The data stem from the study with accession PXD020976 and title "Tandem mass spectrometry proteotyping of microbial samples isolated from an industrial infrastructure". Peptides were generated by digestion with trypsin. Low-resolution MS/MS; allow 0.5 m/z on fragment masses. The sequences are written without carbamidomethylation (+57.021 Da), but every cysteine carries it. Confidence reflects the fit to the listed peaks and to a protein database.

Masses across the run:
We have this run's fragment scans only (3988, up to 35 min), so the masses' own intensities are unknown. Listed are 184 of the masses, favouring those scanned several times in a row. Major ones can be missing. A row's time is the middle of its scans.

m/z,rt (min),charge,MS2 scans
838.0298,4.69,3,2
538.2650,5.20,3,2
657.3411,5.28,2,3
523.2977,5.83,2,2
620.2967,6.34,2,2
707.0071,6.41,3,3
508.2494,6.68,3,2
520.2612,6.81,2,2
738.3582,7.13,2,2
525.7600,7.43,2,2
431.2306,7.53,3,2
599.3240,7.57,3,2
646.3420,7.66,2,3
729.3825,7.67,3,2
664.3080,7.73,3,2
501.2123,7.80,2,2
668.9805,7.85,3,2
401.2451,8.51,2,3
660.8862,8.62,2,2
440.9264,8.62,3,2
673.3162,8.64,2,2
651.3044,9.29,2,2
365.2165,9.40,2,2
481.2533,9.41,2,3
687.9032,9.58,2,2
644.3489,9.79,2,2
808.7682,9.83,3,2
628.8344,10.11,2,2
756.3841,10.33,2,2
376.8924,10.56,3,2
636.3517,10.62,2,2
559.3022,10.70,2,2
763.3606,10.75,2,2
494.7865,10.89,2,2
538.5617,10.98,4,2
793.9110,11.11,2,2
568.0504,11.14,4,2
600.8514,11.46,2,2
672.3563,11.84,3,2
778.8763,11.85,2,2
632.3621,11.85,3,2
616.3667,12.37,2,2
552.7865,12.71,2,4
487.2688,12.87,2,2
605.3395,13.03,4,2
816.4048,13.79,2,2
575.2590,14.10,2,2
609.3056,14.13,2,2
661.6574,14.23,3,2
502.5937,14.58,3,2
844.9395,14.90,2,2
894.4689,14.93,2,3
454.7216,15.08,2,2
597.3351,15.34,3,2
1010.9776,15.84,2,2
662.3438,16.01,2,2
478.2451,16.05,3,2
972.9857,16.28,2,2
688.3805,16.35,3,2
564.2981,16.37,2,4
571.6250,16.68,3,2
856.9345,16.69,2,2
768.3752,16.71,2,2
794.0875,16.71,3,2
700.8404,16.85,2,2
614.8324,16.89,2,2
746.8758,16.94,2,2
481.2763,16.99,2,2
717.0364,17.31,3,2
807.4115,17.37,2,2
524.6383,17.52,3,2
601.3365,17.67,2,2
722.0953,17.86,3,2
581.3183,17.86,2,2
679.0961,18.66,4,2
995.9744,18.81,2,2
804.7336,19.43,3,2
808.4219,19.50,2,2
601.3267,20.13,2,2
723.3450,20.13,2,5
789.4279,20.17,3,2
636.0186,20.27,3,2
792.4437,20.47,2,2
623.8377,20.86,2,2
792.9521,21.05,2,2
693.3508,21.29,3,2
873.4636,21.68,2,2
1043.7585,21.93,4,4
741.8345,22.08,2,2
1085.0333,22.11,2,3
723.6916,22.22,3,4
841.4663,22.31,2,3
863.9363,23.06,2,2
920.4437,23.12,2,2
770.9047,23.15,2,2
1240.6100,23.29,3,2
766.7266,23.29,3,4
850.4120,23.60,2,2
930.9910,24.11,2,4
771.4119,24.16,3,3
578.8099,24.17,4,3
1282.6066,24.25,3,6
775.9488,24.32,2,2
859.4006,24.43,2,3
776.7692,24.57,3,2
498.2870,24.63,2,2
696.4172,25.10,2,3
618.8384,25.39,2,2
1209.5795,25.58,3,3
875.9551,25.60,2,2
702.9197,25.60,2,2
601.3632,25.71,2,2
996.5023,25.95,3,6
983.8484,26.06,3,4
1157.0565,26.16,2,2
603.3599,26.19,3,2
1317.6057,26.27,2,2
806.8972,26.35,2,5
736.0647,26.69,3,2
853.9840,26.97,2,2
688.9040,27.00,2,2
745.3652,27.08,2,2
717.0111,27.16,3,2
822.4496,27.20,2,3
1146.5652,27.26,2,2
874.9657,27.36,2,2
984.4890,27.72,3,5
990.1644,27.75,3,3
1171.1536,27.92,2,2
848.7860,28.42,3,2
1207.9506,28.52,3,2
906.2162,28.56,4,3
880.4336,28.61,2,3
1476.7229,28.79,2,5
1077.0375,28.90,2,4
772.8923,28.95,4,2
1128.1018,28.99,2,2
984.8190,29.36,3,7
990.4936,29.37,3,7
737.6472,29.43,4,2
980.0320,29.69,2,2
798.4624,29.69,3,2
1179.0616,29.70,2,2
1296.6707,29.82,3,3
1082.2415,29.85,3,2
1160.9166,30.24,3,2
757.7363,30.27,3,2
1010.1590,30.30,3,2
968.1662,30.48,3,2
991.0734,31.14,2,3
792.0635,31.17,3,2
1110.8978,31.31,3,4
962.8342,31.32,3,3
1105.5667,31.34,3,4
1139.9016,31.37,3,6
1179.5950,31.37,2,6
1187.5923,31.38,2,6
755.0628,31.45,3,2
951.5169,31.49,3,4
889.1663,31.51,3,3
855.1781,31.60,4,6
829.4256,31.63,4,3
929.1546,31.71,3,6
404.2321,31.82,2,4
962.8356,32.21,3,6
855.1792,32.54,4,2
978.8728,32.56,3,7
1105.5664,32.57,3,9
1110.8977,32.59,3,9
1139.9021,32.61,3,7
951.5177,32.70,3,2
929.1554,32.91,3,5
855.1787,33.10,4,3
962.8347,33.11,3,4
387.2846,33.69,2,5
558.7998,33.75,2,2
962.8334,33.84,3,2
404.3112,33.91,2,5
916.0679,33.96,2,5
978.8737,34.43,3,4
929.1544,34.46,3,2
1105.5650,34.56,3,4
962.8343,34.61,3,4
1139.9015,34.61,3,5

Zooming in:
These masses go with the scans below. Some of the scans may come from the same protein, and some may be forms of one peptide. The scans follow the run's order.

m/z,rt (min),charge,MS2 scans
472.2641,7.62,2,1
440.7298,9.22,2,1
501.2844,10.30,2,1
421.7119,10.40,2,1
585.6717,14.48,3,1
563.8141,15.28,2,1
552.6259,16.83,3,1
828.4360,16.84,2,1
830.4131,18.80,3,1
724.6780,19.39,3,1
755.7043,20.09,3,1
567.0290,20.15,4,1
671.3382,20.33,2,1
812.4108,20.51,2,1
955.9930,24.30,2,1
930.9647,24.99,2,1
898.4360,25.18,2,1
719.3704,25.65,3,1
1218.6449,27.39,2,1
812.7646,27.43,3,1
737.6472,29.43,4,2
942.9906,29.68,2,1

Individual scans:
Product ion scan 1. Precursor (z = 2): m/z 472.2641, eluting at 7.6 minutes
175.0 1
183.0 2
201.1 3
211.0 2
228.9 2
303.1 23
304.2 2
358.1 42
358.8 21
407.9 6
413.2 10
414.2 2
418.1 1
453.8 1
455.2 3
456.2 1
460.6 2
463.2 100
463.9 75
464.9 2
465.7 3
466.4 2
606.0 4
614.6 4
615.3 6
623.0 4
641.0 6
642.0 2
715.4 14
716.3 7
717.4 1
Interpreted peaks: 175.0 (y1) | 201.1 (a2) | 303.1 (y2) | 358.1 (y6 2+) | 407.9 (y7 2+) | 413.2 (b4) | 414.2 (b4 iso1) | 418.1 (y3) | 463.2 (prec-H2O 2+) | 623.0 (b6-H2O) | 641.0 (b6) | 642.0 (b6 iso1) | 715.4 (y6) | 716.3 (y6 iso1)
Candidate peptides: {"EVPSIDKR": 0.99}

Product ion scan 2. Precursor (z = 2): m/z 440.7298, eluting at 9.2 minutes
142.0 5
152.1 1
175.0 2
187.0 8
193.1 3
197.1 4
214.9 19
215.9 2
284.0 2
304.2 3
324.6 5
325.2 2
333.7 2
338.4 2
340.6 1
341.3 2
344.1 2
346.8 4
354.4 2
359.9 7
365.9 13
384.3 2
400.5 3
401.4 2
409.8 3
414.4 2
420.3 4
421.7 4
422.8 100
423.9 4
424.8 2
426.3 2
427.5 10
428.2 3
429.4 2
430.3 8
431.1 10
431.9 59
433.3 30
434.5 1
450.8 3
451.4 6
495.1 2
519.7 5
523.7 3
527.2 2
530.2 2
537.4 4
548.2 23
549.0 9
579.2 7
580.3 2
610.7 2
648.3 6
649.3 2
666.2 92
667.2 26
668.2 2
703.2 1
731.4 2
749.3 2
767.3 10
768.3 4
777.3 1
Interpreted peaks: 175.0 (y1) | 187.0 (a2) | 197.1 (b2-H2O) | 214.9 (b2) | 284.0 (b3-H2O) | 304.2 (y2) | 431.1 (b4-H2O) | 431.9 (prec-H2O 2+) | 579.2 (y4) | 580.3 (y4 iso1) | 648.3 (y5-H2O) | 666.2 (y5) | 667.2 (y5 iso1) | 749.3 (y6-H2O) | 767.3 (y6) | 768.3 (y6 iso1)
Candidate peptides: {"ITSFQER": 0.99}

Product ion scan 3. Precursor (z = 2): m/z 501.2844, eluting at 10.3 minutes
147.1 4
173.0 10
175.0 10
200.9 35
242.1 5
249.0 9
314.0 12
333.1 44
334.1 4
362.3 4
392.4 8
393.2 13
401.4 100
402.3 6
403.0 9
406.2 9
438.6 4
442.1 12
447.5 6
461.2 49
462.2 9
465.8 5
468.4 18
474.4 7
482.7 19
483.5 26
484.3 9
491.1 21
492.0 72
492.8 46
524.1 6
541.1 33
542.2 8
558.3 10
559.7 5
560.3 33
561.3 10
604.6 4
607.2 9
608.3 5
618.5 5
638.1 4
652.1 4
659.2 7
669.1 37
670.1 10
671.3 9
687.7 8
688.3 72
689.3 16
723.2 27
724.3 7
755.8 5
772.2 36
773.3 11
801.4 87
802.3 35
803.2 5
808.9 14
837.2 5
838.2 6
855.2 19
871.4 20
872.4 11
Interpreted peaks: 147.1 (y1) | 173.0 (a2) | 200.9 (b2) | 314.0 (b3) | 333.1 (y3) | 401.4 (y7 2+) | 442.1 (b4) | 461.2 (y4) | 462.2 (y4 iso1) | 465.8 (y8 2+) | 492.0 (prec-H2O 2+) | 524.1 (b5-NH3) | 541.1 (b5) | 560.3 (y5) | 561.3 (y5 iso1) | 652.1 (b6-NH3) | 669.1 (b6) | 670.1 (b6 iso1) | 688.3 (y6) | 689.3 (y6 iso1) | 801.4 (y7) | 802.3 (y7 iso1) | 838.2 (b8-NH3) | 855.2 (b8)
Candidate peptides: {"AEIQVQSVK": 0.99}

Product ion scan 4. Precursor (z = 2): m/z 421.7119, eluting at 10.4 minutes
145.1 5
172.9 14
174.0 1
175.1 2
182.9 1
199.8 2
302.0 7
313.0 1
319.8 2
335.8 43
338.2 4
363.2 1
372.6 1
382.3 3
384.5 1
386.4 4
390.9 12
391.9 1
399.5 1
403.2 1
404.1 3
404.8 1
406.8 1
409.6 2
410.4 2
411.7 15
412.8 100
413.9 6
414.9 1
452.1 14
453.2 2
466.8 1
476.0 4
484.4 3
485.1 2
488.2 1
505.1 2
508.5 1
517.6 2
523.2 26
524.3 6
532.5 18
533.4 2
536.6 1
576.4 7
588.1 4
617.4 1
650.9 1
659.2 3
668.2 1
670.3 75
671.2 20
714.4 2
Interpreted peaks: 145.1 (a2) | 172.9 (b2) | 175.1 (y1) | 302.0 (b3-H2O) | 335.8 (y5 2+) | 338.2 (y2) | 412.8 (prec-H2O 2+) | 452.1 (y3) | 453.2 (y3 iso1) | 523.2 (y4) | 524.3 (y4 iso1) | 670.3 (y5) | 671.2 (y5 iso1)
Candidate peptides: {"ATFANYR": 0.99}

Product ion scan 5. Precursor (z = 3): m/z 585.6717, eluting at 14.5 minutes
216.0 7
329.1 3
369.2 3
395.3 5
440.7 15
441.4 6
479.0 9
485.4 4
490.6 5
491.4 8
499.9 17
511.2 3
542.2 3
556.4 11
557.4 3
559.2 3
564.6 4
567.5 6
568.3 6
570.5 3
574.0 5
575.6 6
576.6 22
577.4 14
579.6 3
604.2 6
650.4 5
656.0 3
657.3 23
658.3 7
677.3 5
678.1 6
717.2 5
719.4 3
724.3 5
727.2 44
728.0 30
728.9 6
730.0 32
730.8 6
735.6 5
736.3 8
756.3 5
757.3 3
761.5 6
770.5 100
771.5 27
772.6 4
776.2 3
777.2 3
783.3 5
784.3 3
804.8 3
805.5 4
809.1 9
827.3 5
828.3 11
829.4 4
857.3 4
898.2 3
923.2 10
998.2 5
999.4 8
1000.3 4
Interpreted peaks: 216.0 (b2) | 440.7 (y9-H2O 2+) | 479.0 (y15-H2O 3+) | 542.2 (y5-H2O) | 556.4 (y12 2+) | 657.3 (y6) | 658.3 (y6 iso1) | 677.3 (y14 2+) | 727.2 (y15 2+) | 756.3 (y7) | 757.3 (y7 iso1) | 770.5 (y16 2+) | 827.3 (y8) | 857.3 (b9) | 999.4 (b11) | 1000.3 (b11 iso1)
Candidate peptides: {"SKSVLEAAAAAVPDKAVK": 0.99}

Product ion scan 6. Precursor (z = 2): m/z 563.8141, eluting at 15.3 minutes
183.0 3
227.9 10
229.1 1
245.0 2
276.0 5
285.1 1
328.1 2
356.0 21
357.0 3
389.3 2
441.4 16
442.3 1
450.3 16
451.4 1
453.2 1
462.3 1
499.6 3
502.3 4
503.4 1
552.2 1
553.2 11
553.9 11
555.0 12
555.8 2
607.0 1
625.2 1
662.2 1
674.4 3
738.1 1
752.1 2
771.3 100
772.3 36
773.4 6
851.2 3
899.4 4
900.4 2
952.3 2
Interpreted peaks: 227.9 (b3) | 276.0 (y2) | 356.0 (b4) | 357.0 (b4 iso1) | 389.3 (y3) | 441.4 (y8-H2O 2+) | 450.3 (y8 2+) | 499.6 (y9 2+) | 502.3 (y4) | 503.4 (y4 iso1) | 555.0 (prec-H2O 2+) | 625.2 (b7) | 674.4 (y6) | 771.3 (y7) | 772.3 (y7 iso1) | 851.2 (b9) | 899.4 (y8) | 900.4 (y8 iso1)
Candidate peptides: {"AGVQPGDLITR": 0.99}

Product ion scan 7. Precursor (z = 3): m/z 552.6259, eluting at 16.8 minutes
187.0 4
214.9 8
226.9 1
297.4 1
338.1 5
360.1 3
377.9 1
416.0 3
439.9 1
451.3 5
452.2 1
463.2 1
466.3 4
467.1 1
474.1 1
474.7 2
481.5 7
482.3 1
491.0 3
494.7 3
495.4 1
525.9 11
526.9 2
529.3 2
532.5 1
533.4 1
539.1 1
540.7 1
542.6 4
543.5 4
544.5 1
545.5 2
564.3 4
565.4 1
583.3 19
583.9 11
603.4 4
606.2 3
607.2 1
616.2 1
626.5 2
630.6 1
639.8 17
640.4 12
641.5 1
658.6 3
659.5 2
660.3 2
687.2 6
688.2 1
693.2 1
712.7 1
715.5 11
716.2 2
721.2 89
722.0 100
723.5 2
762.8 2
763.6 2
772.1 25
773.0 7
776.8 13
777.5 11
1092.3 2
Interpreted peaks: 187.0 (a2) | 214.9 (b2) | 338.1 (y2) | 360.1 (b3-H2O) | 451.3 (y3) | 452.2 (y3 iso1) | 481.5 (y12 3+) | 525.9 (y9 2+) | 564.3 (y4) | 565.4 (y4 iso1) | 583.3 (y10 2+) | 603.4 (b11 2+) | 606.2 (b5) | 607.2 (b5 iso1) | 639.8 (y11 2+) | 721.2 (y12 2+) | 772.1 (y13 2+)
Candidate peptides: {"ITYIDGDKGELLYR": 0.99}

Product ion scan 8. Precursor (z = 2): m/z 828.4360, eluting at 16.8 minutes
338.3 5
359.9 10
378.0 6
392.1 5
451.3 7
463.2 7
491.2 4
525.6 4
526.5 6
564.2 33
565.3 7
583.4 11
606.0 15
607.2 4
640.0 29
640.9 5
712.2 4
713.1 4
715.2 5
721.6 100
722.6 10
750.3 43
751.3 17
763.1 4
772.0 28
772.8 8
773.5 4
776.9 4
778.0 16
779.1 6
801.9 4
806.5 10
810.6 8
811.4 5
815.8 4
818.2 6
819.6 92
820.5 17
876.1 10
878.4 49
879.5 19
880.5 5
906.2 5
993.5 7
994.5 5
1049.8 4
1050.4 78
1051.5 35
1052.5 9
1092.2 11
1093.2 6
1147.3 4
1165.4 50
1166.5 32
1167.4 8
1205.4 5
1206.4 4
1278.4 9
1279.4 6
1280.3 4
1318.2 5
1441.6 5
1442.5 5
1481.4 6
The same neutral mass as scan 7, at another charge and at about the same time. Shared peaks include scan 7's b5, y3, y4, y9 2+, y10 2+, y11 2+, y12 2+ and y13 2+.
Interpreted peaks: 359.9 (b3-H2O) | 378.0 (b3) | 451.3 (y3) | 463.2 (a4) | 491.2 (b4) | 525.6 (y9 2+) | 564.2 (y4) | 565.3 (y4 iso1) | 583.4 (y10 2+) | 606.0 (b5) | 607.2 (b5 iso1) | 640.0 (y11 2+) | 721.6 (y12 2+) | 750.3 (y6) | 751.3 (y6 iso1) | 772.0 (y13 2+) | 778.0 (b7) | 779.1 (b7 iso1) | 819.6 (prec-H2O 2+) | 878.4 (y7) | 879.5 (y7 iso1) | 906.2 (b8) | 993.5 (y8) | 994.5 (y8 iso1) | 1050.4 (y9) | 1051.5 (y9 iso1) | 1092.2 (b10) | 1093.2 (b10 iso1) | 1147.3 (y10-H2O) | 1165.4 (y10) | 1166.5 (y10 iso1) | 1205.4 (b11) | 1206.4 (b11 iso1) | 1278.4 (y11) | 1279.4 (y11 iso1) | 1441.6 (y12) | 1442.5 (y12 iso1)
Candidate peptides: {"ITYIDGDKGELLYR": 0.99}

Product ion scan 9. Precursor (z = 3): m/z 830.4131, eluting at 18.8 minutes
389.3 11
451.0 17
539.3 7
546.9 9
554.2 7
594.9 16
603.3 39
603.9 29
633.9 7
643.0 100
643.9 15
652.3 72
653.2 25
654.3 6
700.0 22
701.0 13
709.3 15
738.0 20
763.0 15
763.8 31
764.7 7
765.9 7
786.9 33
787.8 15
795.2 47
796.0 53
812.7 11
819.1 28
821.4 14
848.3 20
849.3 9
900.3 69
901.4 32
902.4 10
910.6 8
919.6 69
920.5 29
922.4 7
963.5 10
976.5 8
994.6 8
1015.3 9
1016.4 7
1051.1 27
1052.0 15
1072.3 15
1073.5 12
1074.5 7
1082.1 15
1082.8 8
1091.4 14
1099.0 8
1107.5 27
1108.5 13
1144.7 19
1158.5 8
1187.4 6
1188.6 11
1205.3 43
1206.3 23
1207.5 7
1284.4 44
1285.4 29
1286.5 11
Interpreted peaks: 603.3 (b11 2+) | 643.0 (y12 2+ or b12-H2O 2+) | 652.3 (b6) | 653.2 (b6 iso1) | 709.3 (b13 2+) | 738.0 (b14 2+) | 763.8 (y14 2+) | 795.2 (b15 2+) | 821.4 (y15 2+) | 848.3 (b8) | 849.3 (b8 iso1) | 900.3 (y8) | 919.6 (y17 2+) | 963.5 (b9) | 994.6 (b19 2+) | 1015.3 (y9) | 1016.4 (y9 iso1) | 1051.1 (b20 2+) | 1072.3 (y10) | 1082.1 (y20 2+) | 1091.4 (b10) | 1107.5 (b21 2+) | 1158.5 (b22 2+) | 1187.4 (y11) | 1284.4 (y12) | 1285.4 (y12 iso1)
Candidate peptides: {"GIRPDIPVDQNPDGDPDDALITR": 0.99}

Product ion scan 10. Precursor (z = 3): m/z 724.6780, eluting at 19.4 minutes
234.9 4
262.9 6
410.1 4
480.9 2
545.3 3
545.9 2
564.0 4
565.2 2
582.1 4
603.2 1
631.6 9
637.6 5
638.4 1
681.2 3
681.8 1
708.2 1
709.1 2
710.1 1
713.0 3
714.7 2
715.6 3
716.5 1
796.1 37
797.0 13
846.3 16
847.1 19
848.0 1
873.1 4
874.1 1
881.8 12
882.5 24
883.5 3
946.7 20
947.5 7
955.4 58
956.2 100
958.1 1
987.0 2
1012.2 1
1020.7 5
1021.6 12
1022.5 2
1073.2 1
Interpreted peaks: 234.9 (a2) | 262.9 (b2) | 410.1 (b3) | 480.9 (b4) | 545.3 (y9 2+) | 564.0 (b5-H2O) | 565.2 (b5-H2O iso1) | 582.1 (b5) | 631.6 (y16-H2O 3+ or y16-NH3 3+) | 796.1 (y13 2+) | 846.3 (y14 2+) | 881.8 (y15 2+) | 946.7 (y16-H2O 2+ or y16-NH3 2+) | 955.4 (y16 2+) | 1020.7 (y17 2+)
Candidate peptides: {"MMFATPCEDYKVNPVLEK": 0.90}

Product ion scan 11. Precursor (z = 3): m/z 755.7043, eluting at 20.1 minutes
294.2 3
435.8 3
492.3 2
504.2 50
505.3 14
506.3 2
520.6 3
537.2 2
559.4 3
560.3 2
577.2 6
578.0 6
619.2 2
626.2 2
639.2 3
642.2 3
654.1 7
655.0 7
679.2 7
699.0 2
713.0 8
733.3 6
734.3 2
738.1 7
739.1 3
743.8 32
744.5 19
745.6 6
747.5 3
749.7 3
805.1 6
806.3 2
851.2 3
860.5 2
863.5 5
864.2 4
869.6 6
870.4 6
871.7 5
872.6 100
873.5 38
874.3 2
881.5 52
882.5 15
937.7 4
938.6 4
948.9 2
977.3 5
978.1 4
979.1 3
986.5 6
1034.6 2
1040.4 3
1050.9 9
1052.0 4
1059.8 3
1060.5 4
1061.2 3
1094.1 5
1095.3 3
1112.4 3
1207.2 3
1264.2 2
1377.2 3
Interpreted peaks: 294.2 (y2) | 504.2 (y4) | 505.3 (y4 iso1) | 577.2 (y10 2+) | 619.2 (y5) | 639.2 (b5-H2O) | 699.0 (y12 2+) | 733.3 (y6) | 734.3 (y6 iso1) | 805.1 (y14 2+) | 872.6 (b15-H2O 2+) | 881.5 (b15 2+) | 986.5 (b17 2+) | 1040.4 (y9) | 1050.9 (b18-H2O 2+) | 1112.4 (b9)
Candidate peptides: {"ETCHEVLNELGLHNDPLFK": 0.99}

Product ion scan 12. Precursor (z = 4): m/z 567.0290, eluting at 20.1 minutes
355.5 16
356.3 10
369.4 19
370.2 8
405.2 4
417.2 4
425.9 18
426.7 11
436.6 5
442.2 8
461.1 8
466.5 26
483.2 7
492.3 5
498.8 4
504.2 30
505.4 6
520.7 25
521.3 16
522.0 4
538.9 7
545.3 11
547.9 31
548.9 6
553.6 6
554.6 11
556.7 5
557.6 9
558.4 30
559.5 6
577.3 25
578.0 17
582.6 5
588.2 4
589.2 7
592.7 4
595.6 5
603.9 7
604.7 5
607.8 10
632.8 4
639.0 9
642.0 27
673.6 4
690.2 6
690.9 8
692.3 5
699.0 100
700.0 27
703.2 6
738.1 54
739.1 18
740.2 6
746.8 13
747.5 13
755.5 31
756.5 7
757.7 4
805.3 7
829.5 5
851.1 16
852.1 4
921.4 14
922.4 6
Same neutral mass as scan 11, at another charge and at about the same time. Recurring here: that scan's y4, y10 2+ and y12 2+.
Interpreted peaks: 466.5 (y12 3+) | 504.2 (y4) | 505.4 (y4 iso1) | 520.7 (y9 2+) | 547.9 (b9-H2O 2+) | 556.7 (b9 2+) | 577.3 (y10 2+) | 642.0 (y11 2+ or b11 2+) | 699.0 (y12 2+) | 738.1 (b6-H2O) | 739.1 (b6-H2O iso1) | 755.5 (y13 2+)
Candidate peptides: {"ETCHEVLNELGLHNDPLFK": 0.90}

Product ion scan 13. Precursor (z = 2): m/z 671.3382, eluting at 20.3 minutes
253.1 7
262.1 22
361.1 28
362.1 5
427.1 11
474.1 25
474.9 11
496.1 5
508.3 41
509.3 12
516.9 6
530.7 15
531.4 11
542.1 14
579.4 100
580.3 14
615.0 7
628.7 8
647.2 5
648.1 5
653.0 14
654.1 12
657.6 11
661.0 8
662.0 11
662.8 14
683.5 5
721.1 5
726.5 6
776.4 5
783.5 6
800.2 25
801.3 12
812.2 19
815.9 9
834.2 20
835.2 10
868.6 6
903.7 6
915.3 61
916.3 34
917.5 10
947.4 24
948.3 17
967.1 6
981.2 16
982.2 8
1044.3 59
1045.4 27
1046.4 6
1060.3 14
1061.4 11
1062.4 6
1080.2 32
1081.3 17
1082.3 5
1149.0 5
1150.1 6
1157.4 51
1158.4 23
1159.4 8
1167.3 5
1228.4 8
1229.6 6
Interpreted peaks: 262.1 (y2) | 361.1 (y3) | 362.1 (y3 iso1) | 427.1 (b4) | 508.3 (y4) | 509.3 (y4 iso1) | 542.1 (b5) | 579.4 (y9 2+) | 653.0 (b6-H2O or y5-H2O) | 662.0 (prec-H2O 2+) | 800.2 (y6) | 801.3 (y6 iso1) | 834.2 (b7) | 835.2 (b7 iso1) | 915.3 (y7) | 916.3 (y7 iso1) | 981.2 (b8) | 982.2 (b8 iso1) | 1044.3 (y8) | 1045.4 (y8 iso1) | 1080.2 (b9) | 1081.3 (b9 iso1) | 1157.4 (y9) | 1158.4 (y9 iso1) | 1167.3 (b10) | 1228.4 (y10) | 1229.6 (y10 iso1)
Candidate peptides: {"IALEDEYFVSR": 0.99}

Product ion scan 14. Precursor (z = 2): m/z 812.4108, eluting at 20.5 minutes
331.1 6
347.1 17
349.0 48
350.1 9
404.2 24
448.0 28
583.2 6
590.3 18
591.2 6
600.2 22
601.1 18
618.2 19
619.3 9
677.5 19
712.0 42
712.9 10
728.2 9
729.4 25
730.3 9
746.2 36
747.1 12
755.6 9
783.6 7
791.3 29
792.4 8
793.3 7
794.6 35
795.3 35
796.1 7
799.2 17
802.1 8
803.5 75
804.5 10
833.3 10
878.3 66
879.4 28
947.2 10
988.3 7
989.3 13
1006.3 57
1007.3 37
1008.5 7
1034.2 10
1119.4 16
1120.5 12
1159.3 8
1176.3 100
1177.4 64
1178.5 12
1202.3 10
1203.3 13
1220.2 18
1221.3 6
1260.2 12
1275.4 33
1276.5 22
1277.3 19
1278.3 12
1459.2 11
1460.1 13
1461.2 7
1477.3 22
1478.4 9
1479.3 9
Interpreted peaks: 331.1 (b3-H2O) | 347.1 (y3) | 349.0 (b3) | 350.1 (b3 iso1) | 404.2 (y4) | 448.0 (b4) | 590.3 (y5 or a6) | 600.2 (b6-H2O) | 618.2 (b6) | 619.3 (b6 iso1) | 712.0 (y13 2+) | 728.2 (b7-H2O) | 746.2 (b7) | 747.1 (b7 iso1) | 791.3 (y7) | 792.4 (y7 iso1) | 803.5 (prec-H2O 2+) | 833.3 (b8) | 878.3 (y8) | 879.4 (y8 iso1) | 947.2 (b9) | 988.3 (y9-H2O) | 989.3 (y9-NH3) | 1006.3 (y9) | 1007.3 (y9 iso1) | 1034.2 (b10) | 1119.4 (y10) | 1120.5 (y10 iso1) | 1176.3 (y11) | 1177.4 (y11 iso1) | 1202.3 (b11-H2O) | 1203.3 (b11-NH3) | 1220.2 (b11) | 1221.3 (b11 iso1) | 1275.4 (y12) | 1276.5 (y12 iso1)
Candidate peptides: {"NSFVGLQSNSWGSIK": 0.99}

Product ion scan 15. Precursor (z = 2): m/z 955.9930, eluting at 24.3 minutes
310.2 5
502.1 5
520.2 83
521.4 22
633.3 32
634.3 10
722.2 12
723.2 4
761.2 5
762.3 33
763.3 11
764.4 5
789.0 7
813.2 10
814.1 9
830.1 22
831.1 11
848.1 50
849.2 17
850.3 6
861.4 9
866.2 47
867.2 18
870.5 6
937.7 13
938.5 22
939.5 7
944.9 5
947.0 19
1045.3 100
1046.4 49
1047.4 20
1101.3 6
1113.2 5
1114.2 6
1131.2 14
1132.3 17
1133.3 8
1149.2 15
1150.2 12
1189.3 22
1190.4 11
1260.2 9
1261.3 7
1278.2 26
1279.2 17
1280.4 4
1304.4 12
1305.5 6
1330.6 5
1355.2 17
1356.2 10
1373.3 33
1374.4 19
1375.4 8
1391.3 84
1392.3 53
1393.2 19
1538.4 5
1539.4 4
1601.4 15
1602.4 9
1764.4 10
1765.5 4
Interpreted peaks: 520.2 (y4 or b5) | 633.3 (y5) | 634.3 (y5 iso1) | 722.2 (b7) | 723.2 (b7 iso1) | 761.2 (b8-H2O) | 762.3 (y6) | 763.3 (y6 iso1) | 813.2 (y15 2+) | 848.1 (b9-H2O) | 849.2 (b9-H2O iso1) | 861.4 (y7) | 866.2 (b9) | 867.2 (b9 iso1) | 947.0 (prec-H2O 2+) | 1045.3 (y9) | 1046.4 (y9 iso1) | 1114.2 (y10-H2O) | 1131.2 (b12-H2O) | 1132.3 (y10) | 1133.3 (y10 iso1) | 1149.2 (b12) | 1150.2 (b12 iso1) | 1189.3 (y11) | 1190.4 (y11 iso1) | 1260.2 (b13-H2O) | 1261.3 (b13-H2O iso1) | 1278.2 (b13) | 1279.2 (b13 iso1) | 1304.4 (y12) | 1305.5 (y12 iso1) | 1373.3 (b14-H2O) | 1374.4 (b14-H2O iso1) | 1391.3 (y13 or b14) | 1538.4 (y14) | 1539.4 (y14 iso1) | 1601.4 (b16) | 1602.4 (b16 iso1) | 1764.4 (b17) | 1765.5 (b17 iso1)
Candidate peptides: {"ATLSFSDGSPSVELPIYK": 0.99}

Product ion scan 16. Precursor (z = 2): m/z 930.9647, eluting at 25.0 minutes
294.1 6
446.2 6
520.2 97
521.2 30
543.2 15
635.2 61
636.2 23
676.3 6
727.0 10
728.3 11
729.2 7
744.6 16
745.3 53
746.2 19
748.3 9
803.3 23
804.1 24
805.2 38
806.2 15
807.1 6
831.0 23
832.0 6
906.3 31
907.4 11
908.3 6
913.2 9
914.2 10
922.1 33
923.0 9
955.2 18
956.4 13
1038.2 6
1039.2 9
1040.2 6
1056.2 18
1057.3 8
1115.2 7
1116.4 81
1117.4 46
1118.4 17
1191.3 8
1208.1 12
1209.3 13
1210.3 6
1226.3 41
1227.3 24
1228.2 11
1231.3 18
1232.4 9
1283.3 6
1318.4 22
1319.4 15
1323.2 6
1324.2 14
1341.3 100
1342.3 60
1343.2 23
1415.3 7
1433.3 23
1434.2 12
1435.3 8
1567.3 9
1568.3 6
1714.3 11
Interpreted peaks: 294.1 (y2) | 520.2 (y4) | 521.2 (y4 iso1) | 543.2 (b5) | 635.2 (y5) | 636.2 (y5 iso1) | 727.0 (b7-H2O) | 728.3 (b7-NH3) | 745.3 (b7) | 746.2 (b7 iso1) | 748.3 (y6) | 805.2 (y7) | 806.2 (y7 iso1) | 831.0 (y15 2+) | 906.3 (y8) | 907.4 (y8 iso1) | 922.1 (prec-H2O 2+) | 955.2 (b9) | 956.4 (b9 iso1) | 1038.2 (b10-H2O) | 1039.2 (b10-NH3) | 1040.2 (b10-NH3 iso1) | 1056.2 (b10) | 1057.3 (b10 iso1) | 1116.4 (y10) | 1117.4 (y10 iso1) | 1209.3 (b12-NH3) | 1210.3 (b12-NH3 iso1) | 1226.3 (b12) | 1227.3 (b12 iso1) | 1231.3 (y11) | 1232.4 (y11 iso1) | 1318.4 (y12) | 1319.4 (y12 iso1) | 1341.3 (b13) | 1342.3 (b13 iso1) | 1415.3 (y13-H2O) | 1433.3 (y13) | 1434.2 (y13 iso1) | 1567.3 (b15) | 1568.3 (b15 iso1) | 1714.3 (b16)
Candidate peptides: {"LSNLDSDPLTGLDPEFK": 0.99}

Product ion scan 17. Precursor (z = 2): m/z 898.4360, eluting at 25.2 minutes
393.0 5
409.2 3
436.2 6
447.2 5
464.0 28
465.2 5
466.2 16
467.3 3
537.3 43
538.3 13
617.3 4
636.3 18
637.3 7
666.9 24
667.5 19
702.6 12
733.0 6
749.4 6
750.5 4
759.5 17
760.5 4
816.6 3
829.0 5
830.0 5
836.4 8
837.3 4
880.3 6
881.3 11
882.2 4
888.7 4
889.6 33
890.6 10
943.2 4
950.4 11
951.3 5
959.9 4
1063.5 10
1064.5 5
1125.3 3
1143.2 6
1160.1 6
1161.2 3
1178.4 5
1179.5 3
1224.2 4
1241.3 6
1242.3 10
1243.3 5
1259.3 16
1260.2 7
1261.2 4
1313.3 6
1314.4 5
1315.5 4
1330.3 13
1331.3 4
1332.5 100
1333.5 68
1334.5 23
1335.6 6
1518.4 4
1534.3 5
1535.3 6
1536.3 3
Interpreted peaks: 393.0 (b3) | 409.2 (y3) | 436.2 (a4) | 447.2 (b4-NH3) | 464.0 (b4) | 466.2 (y4) | 467.3 (y4 iso1) | 537.3 (y5) | 538.3 (y5 iso1) | 636.3 (y6) | 637.3 (y6 iso1) | 666.9 (y13 2+) | 702.6 (y14 2+) | 733.0 (b7) | 749.4 (y7) | 759.5 (y15 2+) | 836.4 (y8) | 837.3 (y8 iso1) | 889.6 (prec-H2O 2+) | 943.2 (b9-NH3) | 950.4 (y9) | 951.3 (y9 iso1) | 1063.5 (y10) | 1064.5 (y10 iso1) | 1178.4 (y11) | 1179.5 (y11 iso1) | 1242.3 (b12-NH3) | 1243.3 (b12-NH3 iso1) | 1259.3 (b12) | 1260.2 (b12 iso1) | 1330.3 (b13) | 1331.3 (b13 iso1) | 1332.5 (y13) | 1333.5 (y13 iso1)
Candidate peptides: {"YDNAPGDLNSLVAGFSR": 0.99}

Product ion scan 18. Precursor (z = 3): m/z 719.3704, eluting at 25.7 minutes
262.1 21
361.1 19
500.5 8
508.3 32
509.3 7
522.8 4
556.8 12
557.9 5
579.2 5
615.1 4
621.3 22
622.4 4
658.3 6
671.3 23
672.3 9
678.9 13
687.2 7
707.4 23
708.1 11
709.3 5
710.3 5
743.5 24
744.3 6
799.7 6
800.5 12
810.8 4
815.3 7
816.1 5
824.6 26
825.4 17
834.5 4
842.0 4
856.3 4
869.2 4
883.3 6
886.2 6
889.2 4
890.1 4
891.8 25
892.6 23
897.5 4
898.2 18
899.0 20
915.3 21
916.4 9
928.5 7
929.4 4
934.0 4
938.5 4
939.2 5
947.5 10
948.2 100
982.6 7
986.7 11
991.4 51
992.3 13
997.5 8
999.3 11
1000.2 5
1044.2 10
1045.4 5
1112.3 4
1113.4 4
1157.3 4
Against scan 13, this peptide measures about 814.43 Da heavier. Shared peaks include that scan's y2, y3, y4, y6, y7, y8, y9 and y9 2+.
Interpreted peaks: 262.1 (y2) | 361.1 (y3) | 500.5 (b9 2+) | 508.3 (y4) | 509.3 (y4 iso1) | 522.8 (y8 2+) | 556.8 (b10 2+) | 579.2 (y9 2+) | 621.3 (b11 2+) | 671.3 (y5) | 672.3 (y5 iso1) | 678.9 (b12 2+) | 687.2 (b6) | 743.5 (b13 2+) | 800.5 (y6) | 815.3 (b7) | 898.2 (b15 2+ or y7-NH3) | 915.3 (y7) | 916.4 (y7 iso1) | 928.5 (b8) | 929.4 (b8 iso1) | 948.2 (b16 2+) | 986.7 (y16 2+) | 991.4 (b17 2+) | 999.3 (b9) | 1000.2 (b9 iso1) | 1044.2 (y8) | 1045.4 (y8 iso1) | 1157.3 (y9)
Candidate peptides: {"LAMELEKIALEDEYFVSR": 0.99}

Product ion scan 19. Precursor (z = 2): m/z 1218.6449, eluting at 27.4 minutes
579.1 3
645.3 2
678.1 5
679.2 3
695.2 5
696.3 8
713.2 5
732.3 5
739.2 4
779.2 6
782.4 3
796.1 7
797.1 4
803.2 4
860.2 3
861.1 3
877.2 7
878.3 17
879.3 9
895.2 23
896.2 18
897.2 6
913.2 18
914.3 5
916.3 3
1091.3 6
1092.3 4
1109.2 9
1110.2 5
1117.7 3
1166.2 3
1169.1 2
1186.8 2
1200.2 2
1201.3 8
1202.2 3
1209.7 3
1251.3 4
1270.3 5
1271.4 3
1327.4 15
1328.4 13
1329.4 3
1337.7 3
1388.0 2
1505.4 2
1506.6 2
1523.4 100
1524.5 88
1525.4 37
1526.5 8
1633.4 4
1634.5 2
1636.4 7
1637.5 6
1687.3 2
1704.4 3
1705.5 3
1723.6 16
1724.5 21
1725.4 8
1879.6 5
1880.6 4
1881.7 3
Interpreted peaks: 713.2 (b8) | 803.2 (y7) | 895.2 (b10-H2O) | 913.2 (b10) | 914.3 (b10 iso1) | 916.3 (y8) | 1091.3 (b12-H2O) | 1109.2 (b12) | 1110.2 (b12 iso1) | 1166.2 (b13) | 1270.3 (y12) | 1271.4 (y12 iso1) | 1327.4 (y13) | 1328.4 (y13 iso1) | 1505.4 (y15-H2O) | 1523.4 (y15) | 1524.5 (y15 iso1) | 1636.4 (y16) | 1637.5 (y16 iso1) | 1723.6 (y17) | 1724.5 (y17 iso1) | 1879.6 (y19) | 1880.6 (y19 iso1)
Candidate peptides: {"SNGGQLGVSIPVGPGSILASYAYTK": 0.90}

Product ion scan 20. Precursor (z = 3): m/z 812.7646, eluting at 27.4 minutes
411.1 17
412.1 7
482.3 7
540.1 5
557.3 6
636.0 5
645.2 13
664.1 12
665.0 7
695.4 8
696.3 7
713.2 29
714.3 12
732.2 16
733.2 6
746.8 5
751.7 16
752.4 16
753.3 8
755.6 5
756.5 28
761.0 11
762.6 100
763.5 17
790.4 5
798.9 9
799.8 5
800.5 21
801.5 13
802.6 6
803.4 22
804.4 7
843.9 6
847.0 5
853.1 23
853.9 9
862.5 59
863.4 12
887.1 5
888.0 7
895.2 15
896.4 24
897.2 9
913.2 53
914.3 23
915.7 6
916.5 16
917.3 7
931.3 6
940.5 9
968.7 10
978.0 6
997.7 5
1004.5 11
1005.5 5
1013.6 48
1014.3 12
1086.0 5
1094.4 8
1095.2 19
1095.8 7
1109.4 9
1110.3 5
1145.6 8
The same neutral mass as scan 19, at another charge and at about the same time. Shared peaks include that scan's b8, b10, y7 and y8.
Interpreted peaks: 411.1 (y3) | 412.1 (y3 iso1) | 482.3 (y4) | 557.3 (b6) | 636.0 (y12 2+) | 645.2 (y5) | 664.1 (y13 2+) | 713.2 (b8) | 714.3 (b8 iso1) | 732.2 (y6) | 733.2 (y6 iso1) | 761.0 (b17 2+) | 762.6 (y15 2+) | 800.5 (b9) | 801.5 (b9 iso1) | 803.4 (y7) | 804.4 (y7 iso1) | 853.1 (b19 2+) | 862.5 (y17 2+) | 896.4 (b20 2+ or b10-NH3) | 913.2 (b10) | 914.3 (b10 iso1) | 916.5 (y8) | 917.3 (y8 iso1) | 940.5 (y19 2+) | 978.0 (b21 2+) | 1004.5 (b22-H2O 2+) | 1013.6 (b22 2+) | 1095.2 (b23 2+) | 1145.6 (b24 2+)
Candidate peptides: {"SNGGQLGVSIPVGPGSILASYAYTK": 0.99}

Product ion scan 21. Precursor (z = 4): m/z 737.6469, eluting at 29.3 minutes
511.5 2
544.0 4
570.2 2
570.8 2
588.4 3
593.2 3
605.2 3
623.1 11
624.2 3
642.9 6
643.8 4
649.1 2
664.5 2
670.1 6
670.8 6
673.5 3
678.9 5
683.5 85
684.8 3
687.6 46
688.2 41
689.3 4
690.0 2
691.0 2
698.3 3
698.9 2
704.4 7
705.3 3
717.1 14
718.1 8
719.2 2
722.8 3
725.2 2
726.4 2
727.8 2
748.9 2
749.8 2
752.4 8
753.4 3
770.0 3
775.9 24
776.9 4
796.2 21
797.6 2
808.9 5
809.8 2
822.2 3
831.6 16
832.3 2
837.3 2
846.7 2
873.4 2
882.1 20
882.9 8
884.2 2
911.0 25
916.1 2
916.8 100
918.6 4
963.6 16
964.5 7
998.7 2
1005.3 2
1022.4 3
Interpreted peaks: 717.1 (y13 2+) | 752.4 (y14 2+) | 775.9 (y22 3+) | 796.2 (y15 2+) | 831.6 (y16 2+) | 882.1 (y17 2+) | 916.8 (y26 3+) | 963.6 (y18 2+ or b19-H2O 2+)
Candidate peptides: {"TVPIIVLTNAYTASASEIVAGALQDHHR": 0.99}

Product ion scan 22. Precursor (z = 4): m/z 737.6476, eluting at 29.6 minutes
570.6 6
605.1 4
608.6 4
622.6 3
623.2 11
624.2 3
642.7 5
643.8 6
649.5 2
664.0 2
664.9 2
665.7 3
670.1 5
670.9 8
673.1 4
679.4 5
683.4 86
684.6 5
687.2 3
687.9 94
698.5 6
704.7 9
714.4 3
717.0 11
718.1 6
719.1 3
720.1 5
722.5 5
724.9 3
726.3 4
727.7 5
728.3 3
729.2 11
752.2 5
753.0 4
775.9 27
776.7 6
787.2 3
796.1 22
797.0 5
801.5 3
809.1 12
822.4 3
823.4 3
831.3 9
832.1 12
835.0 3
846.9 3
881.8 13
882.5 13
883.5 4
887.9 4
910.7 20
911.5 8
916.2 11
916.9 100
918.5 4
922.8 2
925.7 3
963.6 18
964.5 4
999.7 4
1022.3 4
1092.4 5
Same precursor as scan 21 and at about the same time. The peaks in common include that scan's y13 2+, y15 2+, y16 2+, y17 2+, y22 3+ and y26 3+.
Interpreted peaks: 704.7 (y20 3+) | 717.0 (y13 2+) | 775.9 (y22 3+) | 796.1 (y15 2+) | 809.1 (y23 3+) | 831.3 (y16 2+) | 881.8 (y17 2+) | 916.9 (y26 3+) | 963.6 (y18 2+ or b19-H2O 2+)
Candidate peptides: {"TVPIIVLTNAYTASASEIVAGALQDHHR": 0.90}

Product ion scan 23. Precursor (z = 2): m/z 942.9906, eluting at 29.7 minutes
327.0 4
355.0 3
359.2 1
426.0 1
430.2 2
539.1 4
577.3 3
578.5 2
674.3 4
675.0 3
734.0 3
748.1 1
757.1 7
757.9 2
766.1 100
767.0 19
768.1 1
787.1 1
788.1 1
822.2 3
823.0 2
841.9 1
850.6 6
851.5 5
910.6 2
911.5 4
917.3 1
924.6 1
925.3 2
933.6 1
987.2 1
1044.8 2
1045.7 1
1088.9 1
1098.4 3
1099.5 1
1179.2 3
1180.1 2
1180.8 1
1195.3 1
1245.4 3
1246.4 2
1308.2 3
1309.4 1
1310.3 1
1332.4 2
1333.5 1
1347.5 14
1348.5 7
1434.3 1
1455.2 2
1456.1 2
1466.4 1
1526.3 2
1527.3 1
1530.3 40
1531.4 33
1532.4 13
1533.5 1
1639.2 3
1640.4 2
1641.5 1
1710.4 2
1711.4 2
Interpreted peaks: 327.0 (a4) | 355.0 (b4) | 577.3 (y5) | 578.5 (y5 iso1) | 766.1 (y13 2+) | 822.2 (y14 2+) | 1098.4 (y9) | 1099.5 (y9 iso1) | 1245.4 (y10) | 1246.4 (y10 iso1) | 1308.2 (b12) | 1332.4 (y11) | 1333.5 (y11 iso1) | 1530.3 (y13) | 1531.4 (y13 iso1)
Candidate peptides: {"ALGIPTSM[Oxidation]FTCIFALAR": 0.99}

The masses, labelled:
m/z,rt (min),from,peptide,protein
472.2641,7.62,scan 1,EVPSIDKR,gltA
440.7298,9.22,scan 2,ITSFQER,S41 family peptidase (A0A9Q2GZT2)
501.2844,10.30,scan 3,AEIQVQSVK,S41 family peptidase (A0A9Q2GZT2)
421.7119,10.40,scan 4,ATFANYR,S41 family peptidase (A0A9Q2GZT2)
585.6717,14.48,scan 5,SKSVLEAAAAAVPDKAVK,S41 family peptidase (A0A9Q2GZT2)
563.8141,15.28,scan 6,AGVQPGDLITR,S41 family peptidase (A0A9Q2GZT2)
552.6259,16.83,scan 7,ITYIDGDKGELLYR,gltA
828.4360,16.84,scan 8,ITYIDGDKGELLYR,gltA
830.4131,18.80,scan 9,GIRPDIPVDQNPDGDPDDALITR,S41 family peptidase (A0A9Q2GZT2)
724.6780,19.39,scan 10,MMFATPCEDYKVNPVLEK,gltA
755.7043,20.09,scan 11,ETCHEVLNELGLHNDPLFK,gltA
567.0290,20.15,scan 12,ETCHEVLNELGLHNDPLFK,gltA
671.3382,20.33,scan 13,IALEDEYFVSR,gltA
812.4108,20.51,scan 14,NSFVGLQSNSWGSIK,Porin (A0A7X2HIF7)
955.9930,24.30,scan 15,ATLSFSDGSPSVELPIYK,gltA
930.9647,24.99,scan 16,LSNLDSDPLTGLDPEFK,S41 family peptidase (A0A9Q2GZT2)
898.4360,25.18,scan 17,YDNAPGDLNSLVAGFSR,Porin (A0A7X2HIF7)
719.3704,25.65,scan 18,LAMELEKIALEDEYFVSR,gltA
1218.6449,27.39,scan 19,SNGGQLGVSIPVGPGSILASYAYTK,Porin (A0A7X2HIF7)
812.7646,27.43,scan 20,SNGGQLGVSIPVGPGSILASYAYTK,Porin (A0A7X2HIF7)
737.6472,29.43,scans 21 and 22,TVPIIVLTNAYTASASEIVAGALQDHHR,S41 family peptidase (A0A9Q2GZT2)
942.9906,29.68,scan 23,ALGIPTSM[Oxidation]FTCIFALAR,gltA

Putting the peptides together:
- Scans 1, 7, 8, 10, 11, 12, 13, 15, 18 and 23: 8 peptides of Citrate synthase (gltA, A0A2A4AFR7, Ralstonia pickettii). These scans cover residues 8-25, 61-74, 205-222, 325-361, 377-393 and 426-433 of its 433 residues.
- Scans 2, 3, 4, 5, 6, 9, 16, 21 and 22: 8 peptides of S41 family peptidase (DEE74_20015, A0A9Q2GZT2, Ralstonia pickettii). These scans cover residues 128-138, 184-192, 205-211, 278-329, 374-396 and 475-492 of its 538 residues.
- Scans 14, 17, 19 and 20: 3 peptides of Porin (GJQ57_00110, A0A7X2HIF7, Ralstonia pickettii). These scans cover residues 104-118, 226-242 and 277-301 of its 353 residues.